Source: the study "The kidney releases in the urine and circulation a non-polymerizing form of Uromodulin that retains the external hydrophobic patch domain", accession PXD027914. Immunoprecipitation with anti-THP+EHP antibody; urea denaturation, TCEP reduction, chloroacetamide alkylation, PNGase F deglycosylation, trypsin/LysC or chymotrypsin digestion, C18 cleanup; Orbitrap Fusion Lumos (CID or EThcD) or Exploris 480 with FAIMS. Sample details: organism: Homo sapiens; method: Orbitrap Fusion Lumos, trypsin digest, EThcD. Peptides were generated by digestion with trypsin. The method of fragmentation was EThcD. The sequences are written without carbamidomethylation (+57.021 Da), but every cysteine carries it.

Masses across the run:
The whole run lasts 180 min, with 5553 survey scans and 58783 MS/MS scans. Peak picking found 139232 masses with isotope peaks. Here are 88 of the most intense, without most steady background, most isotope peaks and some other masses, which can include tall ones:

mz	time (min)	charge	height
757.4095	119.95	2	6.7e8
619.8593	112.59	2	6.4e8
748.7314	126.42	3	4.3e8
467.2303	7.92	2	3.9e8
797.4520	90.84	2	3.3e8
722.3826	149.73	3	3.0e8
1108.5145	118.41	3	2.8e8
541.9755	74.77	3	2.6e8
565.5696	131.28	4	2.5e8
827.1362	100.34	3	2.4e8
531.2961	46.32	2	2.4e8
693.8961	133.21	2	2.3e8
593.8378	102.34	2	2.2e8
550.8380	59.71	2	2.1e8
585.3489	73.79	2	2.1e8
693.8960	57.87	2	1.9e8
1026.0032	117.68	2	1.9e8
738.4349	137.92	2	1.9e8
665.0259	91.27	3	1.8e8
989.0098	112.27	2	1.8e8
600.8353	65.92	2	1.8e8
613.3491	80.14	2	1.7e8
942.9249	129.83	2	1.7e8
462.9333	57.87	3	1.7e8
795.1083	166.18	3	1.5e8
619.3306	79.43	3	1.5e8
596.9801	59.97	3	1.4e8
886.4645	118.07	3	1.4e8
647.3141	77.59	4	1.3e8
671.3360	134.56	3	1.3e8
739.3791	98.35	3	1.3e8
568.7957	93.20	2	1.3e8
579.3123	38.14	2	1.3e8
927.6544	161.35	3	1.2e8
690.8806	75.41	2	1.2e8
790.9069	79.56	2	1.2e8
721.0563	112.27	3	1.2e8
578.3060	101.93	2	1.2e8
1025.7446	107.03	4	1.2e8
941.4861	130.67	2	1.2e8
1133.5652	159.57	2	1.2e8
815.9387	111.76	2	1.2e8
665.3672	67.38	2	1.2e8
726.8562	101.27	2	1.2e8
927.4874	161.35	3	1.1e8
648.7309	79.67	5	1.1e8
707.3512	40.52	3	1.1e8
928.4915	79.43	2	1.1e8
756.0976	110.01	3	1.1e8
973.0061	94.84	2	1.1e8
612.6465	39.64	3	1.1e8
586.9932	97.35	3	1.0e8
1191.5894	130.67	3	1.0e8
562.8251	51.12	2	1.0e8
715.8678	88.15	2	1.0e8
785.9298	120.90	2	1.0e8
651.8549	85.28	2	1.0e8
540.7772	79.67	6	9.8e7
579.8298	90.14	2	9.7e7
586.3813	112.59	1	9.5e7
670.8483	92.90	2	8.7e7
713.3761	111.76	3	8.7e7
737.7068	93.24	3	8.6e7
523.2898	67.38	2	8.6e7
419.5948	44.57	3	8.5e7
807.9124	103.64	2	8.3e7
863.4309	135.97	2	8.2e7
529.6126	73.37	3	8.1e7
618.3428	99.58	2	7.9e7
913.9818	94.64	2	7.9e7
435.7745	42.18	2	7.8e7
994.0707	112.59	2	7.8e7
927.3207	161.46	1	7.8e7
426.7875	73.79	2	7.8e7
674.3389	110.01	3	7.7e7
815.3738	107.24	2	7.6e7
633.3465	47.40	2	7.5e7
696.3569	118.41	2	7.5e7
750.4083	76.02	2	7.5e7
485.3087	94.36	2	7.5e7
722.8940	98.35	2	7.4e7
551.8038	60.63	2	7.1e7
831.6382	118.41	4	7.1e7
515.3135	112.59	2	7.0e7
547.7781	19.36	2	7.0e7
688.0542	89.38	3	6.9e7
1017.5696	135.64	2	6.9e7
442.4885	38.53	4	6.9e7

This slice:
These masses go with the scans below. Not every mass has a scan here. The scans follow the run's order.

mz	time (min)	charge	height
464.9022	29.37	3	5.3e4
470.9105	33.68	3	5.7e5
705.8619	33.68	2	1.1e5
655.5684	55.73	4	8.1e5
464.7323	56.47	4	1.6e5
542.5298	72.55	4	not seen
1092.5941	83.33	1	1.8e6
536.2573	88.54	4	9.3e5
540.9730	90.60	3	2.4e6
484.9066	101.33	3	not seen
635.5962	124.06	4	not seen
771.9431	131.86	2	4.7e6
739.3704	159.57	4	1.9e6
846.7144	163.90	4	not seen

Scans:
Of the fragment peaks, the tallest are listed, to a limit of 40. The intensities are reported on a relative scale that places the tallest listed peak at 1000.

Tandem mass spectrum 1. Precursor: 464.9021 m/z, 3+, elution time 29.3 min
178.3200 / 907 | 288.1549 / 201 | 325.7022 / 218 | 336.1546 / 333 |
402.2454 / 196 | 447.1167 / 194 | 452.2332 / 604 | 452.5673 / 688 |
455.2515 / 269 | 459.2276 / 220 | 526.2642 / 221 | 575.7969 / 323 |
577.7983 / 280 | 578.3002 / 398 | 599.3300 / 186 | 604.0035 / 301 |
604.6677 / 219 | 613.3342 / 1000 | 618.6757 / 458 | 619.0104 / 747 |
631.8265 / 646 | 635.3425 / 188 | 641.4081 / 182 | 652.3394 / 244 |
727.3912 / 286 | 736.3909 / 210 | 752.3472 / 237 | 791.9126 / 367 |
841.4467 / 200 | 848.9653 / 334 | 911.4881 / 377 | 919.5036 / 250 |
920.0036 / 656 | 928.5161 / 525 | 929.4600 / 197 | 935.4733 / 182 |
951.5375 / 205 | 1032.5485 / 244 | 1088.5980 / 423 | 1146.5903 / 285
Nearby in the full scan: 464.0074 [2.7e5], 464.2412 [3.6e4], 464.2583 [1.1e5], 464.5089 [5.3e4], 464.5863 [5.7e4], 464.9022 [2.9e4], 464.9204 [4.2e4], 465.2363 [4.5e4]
Ranking:
* GGQVYYLHNDVK (90%)
Interpreted peaks: 459.2276 (z4) | 526.2642 (y8++) | 575.7969 (y9++) | 631.8265 (z10++) | 935.4733 (c8)

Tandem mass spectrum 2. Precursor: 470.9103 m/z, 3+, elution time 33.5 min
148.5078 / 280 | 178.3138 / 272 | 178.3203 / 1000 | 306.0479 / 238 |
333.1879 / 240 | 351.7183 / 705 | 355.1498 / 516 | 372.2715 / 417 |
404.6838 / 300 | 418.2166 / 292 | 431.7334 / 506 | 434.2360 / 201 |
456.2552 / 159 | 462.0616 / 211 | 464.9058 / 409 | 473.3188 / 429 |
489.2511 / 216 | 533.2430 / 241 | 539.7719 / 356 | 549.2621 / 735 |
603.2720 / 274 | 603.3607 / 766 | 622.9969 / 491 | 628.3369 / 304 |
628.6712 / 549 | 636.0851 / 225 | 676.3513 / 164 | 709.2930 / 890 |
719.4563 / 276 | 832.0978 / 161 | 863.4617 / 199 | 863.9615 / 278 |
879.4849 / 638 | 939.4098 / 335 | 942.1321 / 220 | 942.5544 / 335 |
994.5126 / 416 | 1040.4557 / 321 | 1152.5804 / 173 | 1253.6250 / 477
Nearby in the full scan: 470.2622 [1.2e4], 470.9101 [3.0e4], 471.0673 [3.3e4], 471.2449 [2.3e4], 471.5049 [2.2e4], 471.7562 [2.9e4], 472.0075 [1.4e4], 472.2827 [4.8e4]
Ranking:
* RVVTFVCDTGTR (99%)
Interpreted peaks: 333.1879 (y3) | 351.7183 (b6++) | 355.1498 (y6++) | 372.2715 (c3) | 404.6838 (y7++) | 418.2166 (z4) | 431.7334 (b7++) | 434.2360 (y4) | 464.9058 (precursor-H2O+++) | 473.3188 (c4) | 489.2511 (b8++) | 533.2430 (z5) | 539.7719 (b9++) | 549.2621 (y5) | 603.3607 (b5) | 709.2930 (y6) | 719.4563 (c6) | 879.4849 (c7) | 939.4098 (z8) | 994.5126 (c8) | 1040.4557 (z9) | 1152.5804 (c10) | 1253.6250 (c11)

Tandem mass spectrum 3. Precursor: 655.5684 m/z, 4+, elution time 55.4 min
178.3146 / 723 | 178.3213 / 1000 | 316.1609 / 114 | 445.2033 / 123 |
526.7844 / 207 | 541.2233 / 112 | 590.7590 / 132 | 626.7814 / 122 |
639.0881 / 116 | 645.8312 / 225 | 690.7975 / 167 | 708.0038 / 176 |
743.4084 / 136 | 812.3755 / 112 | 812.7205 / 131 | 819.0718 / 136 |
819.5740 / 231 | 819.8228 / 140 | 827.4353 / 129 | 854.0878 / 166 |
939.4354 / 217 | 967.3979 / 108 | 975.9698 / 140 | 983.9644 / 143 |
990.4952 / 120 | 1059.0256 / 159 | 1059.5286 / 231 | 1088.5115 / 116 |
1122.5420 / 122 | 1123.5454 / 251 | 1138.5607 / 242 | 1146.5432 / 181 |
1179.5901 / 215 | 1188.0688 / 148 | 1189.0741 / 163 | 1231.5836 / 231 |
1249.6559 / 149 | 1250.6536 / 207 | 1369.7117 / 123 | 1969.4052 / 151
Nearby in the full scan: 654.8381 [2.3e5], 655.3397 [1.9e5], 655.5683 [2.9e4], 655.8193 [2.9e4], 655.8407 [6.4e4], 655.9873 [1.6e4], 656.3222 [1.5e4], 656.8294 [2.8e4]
Ranking:
* ALENAINNLRGGEAVNDPNHEESR (99%)
Interpreted peaks: 541.2233 (z9++) | 590.7590 (z10++) | 690.7975 (z12++) | 743.4084 (c7) | 812.3755 (y22+++) | 827.4353 (c16++) | 939.4354 (z17++) | 967.3979 (z8) | 990.4952 (c19++) | 1059.0256 (c20++) | 1059.5286 (c20++ isotope) | 1088.5115 (z20++) | 1123.5454 (c21++) | 1188.0688 (c22++) | 1231.5836 (c23++) | 1369.7117 (c13)

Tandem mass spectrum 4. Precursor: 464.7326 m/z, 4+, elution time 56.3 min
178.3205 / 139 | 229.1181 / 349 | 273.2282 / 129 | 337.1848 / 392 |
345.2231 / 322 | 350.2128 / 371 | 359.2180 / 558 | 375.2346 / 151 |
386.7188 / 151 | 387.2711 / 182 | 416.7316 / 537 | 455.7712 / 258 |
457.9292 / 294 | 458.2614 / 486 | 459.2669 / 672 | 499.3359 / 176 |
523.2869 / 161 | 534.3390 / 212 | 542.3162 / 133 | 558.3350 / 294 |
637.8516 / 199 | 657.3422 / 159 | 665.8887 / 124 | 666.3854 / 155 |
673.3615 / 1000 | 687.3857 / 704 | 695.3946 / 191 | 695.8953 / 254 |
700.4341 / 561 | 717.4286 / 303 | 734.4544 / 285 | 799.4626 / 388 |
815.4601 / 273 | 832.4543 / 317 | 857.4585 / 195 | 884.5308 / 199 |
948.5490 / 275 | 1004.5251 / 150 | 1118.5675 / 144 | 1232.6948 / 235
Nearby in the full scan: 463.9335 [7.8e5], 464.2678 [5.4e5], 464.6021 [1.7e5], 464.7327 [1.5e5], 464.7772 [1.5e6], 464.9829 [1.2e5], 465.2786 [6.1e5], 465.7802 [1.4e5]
Ranking:
* LHSMIANRPDWCISR (35%)
* something else (65%)
Interpreted peaks: 359.2180 (z3) | 375.2346 (y3)

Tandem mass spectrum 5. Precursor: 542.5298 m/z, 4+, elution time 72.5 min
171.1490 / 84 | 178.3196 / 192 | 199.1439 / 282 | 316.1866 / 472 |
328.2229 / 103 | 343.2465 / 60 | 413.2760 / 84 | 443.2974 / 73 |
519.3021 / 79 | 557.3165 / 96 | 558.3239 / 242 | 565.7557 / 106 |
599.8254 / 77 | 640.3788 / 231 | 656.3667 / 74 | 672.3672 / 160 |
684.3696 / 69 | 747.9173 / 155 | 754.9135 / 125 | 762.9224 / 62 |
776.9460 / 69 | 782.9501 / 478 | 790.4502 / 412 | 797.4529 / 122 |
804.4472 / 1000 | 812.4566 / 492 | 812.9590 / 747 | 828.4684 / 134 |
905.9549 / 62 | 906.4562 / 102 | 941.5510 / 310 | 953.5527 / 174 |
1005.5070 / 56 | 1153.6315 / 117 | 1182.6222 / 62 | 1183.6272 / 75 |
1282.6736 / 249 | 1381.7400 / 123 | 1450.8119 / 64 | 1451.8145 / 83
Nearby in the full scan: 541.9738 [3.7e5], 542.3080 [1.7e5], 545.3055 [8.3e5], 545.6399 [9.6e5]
Ranking:
* KPDLQITQLGYGPMHPDTR (60%)
* something else (40%)
Interpreted peaks: 519.3021 (b9++) | 565.7557 (y10++) | 905.9549 (z16++) | 906.4562 (z16++ isotope) | 1005.5070 (c18++)

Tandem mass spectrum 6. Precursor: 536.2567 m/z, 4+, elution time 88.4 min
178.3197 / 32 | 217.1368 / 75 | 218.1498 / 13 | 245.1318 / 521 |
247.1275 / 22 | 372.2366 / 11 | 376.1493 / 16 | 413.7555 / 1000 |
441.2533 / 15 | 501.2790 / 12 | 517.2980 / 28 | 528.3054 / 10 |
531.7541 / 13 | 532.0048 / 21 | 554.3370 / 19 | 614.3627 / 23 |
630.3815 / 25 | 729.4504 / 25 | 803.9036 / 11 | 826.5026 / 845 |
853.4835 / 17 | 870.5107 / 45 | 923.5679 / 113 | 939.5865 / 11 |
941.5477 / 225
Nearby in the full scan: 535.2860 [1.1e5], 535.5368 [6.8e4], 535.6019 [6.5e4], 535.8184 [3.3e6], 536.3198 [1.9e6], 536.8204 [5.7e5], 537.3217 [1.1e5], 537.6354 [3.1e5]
Ranking:
* EWQALSNDHHLAPFSDFK (60%)
* something else (40%)
Interpreted peaks: 531.7541 (precursor-H2O++++) | 532.0048 (precursor-NH3++++)

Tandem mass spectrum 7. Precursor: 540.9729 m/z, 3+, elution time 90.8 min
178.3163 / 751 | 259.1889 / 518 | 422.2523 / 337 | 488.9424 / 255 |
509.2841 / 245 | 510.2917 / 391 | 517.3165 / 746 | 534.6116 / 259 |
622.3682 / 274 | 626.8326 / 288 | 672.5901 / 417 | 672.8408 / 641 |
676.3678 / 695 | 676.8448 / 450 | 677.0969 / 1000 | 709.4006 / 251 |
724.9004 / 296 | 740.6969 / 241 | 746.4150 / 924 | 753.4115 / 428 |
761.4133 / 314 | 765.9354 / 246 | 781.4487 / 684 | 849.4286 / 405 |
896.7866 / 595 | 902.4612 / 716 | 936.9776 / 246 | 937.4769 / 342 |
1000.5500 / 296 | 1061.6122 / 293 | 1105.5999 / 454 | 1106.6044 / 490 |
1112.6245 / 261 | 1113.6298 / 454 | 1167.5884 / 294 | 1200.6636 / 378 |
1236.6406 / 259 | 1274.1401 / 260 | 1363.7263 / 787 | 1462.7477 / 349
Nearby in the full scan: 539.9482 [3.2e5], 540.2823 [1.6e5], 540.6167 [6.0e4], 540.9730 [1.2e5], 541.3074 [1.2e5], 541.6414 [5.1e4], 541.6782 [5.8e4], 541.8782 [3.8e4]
Ranking:
* VGIVMDPIASISYKK (99%)
Interpreted peaks: 259.1889 (z2) | 422.2523 (z3) | 488.9424 (y13+++) | 509.2841 (z4) | 510.2917 (z4+H) | 517.3165 (c5) | 622.3682 (z5) | 626.8326 (y11++) | 676.3678 (y12++) | 709.4006 (z6) | 724.9004 (z13++) | 746.4150 (c14++) | 753.4115 (z14++) | 761.4133 (y14++) | 781.4487 (z7+H) | 1000.5500 (c10) | 1105.5999 (z10) | 1106.6044 (z10+H) | 1112.6245 (c11-H) | 1113.6298 (c11) | 1200.6636 (c12) | 1236.6406 (z11) | 1363.7263 (c13)

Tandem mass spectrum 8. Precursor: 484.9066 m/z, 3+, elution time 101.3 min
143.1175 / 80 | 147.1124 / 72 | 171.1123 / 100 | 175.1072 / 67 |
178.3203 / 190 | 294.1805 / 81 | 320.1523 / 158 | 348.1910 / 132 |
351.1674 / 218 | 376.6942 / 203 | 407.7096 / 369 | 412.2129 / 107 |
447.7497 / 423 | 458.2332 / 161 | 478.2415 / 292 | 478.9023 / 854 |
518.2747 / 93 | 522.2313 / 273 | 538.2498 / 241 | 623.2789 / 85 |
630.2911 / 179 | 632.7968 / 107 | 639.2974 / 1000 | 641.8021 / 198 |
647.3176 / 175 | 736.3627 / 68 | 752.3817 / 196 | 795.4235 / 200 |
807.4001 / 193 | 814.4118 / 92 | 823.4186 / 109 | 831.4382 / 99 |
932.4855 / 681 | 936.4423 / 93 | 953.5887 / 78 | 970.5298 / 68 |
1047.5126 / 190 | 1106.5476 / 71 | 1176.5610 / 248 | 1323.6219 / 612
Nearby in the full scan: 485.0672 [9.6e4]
Ranking: unidentified

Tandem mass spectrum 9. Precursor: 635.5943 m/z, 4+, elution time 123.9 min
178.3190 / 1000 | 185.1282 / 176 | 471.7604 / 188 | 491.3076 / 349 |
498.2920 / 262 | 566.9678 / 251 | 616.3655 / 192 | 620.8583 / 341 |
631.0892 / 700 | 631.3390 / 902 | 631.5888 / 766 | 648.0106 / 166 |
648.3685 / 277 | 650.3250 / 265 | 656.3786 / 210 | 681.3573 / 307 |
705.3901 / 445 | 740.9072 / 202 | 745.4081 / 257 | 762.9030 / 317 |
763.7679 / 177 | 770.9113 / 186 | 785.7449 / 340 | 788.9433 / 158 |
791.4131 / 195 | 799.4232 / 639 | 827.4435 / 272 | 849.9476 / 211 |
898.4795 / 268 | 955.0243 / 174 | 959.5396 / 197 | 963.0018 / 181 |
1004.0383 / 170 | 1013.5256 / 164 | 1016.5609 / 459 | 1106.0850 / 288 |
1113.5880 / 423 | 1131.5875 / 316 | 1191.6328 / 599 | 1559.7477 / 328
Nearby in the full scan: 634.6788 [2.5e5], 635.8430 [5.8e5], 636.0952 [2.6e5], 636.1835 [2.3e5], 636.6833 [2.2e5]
Ranking:
* ALEALTELTGDNADQNVGIAVLRR (99%)
Interpreted peaks: 185.1282 (b2) | 491.3076 (z9++) | 498.2920 (b5) | 566.9678 (y16+++) | 616.3655 (c6) | 620.8583 (y11++) | 631.0892 (precursor-H2O++++) | 631.3390 (precursor-NH3++++) | 631.5888 (precursor-NH3++++ isotope) | 648.3685 (z12++) | 656.3786 (y12++) | 681.3573 (y19+++) | 705.3901 (z13++) | 745.4081 (c7) | 762.9030 (z14++) | 770.9113 (y14++) | 785.7449 (y22+++) | 791.4131 (z15++) | 799.4232 (y15++) | 849.9476 (y16++) | 898.4795 (z17++) | 959.5396 (c9) | 963.0018 (z18++) | 1013.5256 (z19++) | 1016.5609 (c10) | 1113.5880 (y21++) | 1131.5875 (c11) | 1191.6328 (c23++) | 1559.7477 (c15)

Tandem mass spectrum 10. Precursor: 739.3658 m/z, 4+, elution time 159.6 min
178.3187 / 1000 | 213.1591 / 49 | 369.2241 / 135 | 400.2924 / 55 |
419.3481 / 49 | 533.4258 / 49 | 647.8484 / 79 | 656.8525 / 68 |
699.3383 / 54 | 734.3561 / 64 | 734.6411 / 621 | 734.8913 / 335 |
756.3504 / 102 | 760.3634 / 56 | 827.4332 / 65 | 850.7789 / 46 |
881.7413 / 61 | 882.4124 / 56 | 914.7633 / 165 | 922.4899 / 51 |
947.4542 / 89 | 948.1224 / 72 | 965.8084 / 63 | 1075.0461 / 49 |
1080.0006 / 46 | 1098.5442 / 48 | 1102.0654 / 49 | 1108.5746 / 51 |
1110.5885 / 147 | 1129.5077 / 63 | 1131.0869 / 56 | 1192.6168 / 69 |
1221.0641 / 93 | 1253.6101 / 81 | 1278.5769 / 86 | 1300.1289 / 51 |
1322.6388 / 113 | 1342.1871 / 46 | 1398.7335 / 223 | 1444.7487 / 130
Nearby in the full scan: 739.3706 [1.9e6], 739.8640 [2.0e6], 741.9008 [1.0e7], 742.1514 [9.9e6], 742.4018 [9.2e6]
Ranking:
* VLVADAIDVVSETDDAWIHEYFHGPR (90%)
Interpreted peaks: 213.1591 (b2) | 400.2924 (c4) | 756.3504 (z12++) | 760.3634 (z6) | 881.7413 (y23+++) | 914.7633 (y24+++) | 1098.5442 (c20++) | 1221.0641 (z21++) | 1253.6101 (c22++) | 1278.5769 (z22++) | 1444.7487 (c14)

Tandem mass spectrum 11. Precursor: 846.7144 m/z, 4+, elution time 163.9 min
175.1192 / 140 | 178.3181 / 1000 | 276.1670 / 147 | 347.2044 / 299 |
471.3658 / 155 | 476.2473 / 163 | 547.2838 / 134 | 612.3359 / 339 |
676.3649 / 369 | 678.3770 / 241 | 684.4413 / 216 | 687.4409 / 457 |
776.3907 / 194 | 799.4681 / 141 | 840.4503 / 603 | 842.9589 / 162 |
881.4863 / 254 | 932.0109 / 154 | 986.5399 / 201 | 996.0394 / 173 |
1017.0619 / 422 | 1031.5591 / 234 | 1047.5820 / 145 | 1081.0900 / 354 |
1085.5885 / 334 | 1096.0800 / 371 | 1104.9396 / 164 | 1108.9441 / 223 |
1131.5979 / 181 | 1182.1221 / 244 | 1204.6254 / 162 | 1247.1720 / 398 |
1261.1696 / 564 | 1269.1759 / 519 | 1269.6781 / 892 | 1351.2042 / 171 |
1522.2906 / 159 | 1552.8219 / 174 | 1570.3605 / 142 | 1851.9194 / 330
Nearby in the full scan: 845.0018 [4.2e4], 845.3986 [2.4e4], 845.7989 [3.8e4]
Ranking:
* VLLVANGDDVNIGAPVVAGATVVAEVISQGRHDK (60%)
* something else (40%)
Interpreted peaks: 678.3770 (y20+++) | 684.4413 (c7) | 799.4681 (c8) | 1017.0619 (y20++) | 1081.0900 (y22++) | 1085.5885 (c33+++) | 1351.2042 (z27++) | 1570.3605 (c32++)
Likely interfering peptide: IKIVTDNGIVYMMGLLTQAEATR (3+), giving 175.1192 (y1) | 276.1670 (y2) | 347.2044 (y3) | 476.2473 (y4) | 547.2838 (y5) | 776.3907 (y7)

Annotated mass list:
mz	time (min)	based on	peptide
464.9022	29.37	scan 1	GGQVYYLHNDVK
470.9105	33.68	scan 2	RVVTFVCDTGTR
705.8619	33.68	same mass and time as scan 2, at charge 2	RVVTFVCDTGTR
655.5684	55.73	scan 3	ALENAINNLRGGEAVNDPNHEESR
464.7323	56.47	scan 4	LHSMIANRPDWCISR (only a guess)
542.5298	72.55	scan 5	KPDLQITQLGYGPMHPDTR (uncertain)
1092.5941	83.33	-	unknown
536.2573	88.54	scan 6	EWQALSNDHHLAPFSDFK (uncertain)
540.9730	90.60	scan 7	VGIVMDPIASISYKK
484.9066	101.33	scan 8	unknown
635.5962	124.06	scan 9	ALEALTELTGDNADQNVGIAVLRR
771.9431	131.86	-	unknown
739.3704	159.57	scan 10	VLVADAIDVVSETDDAWIHEYFHGPR
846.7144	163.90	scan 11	VLLVANGDDVNIGAPVVAGATVVAEVISQGRHDK (uncertain)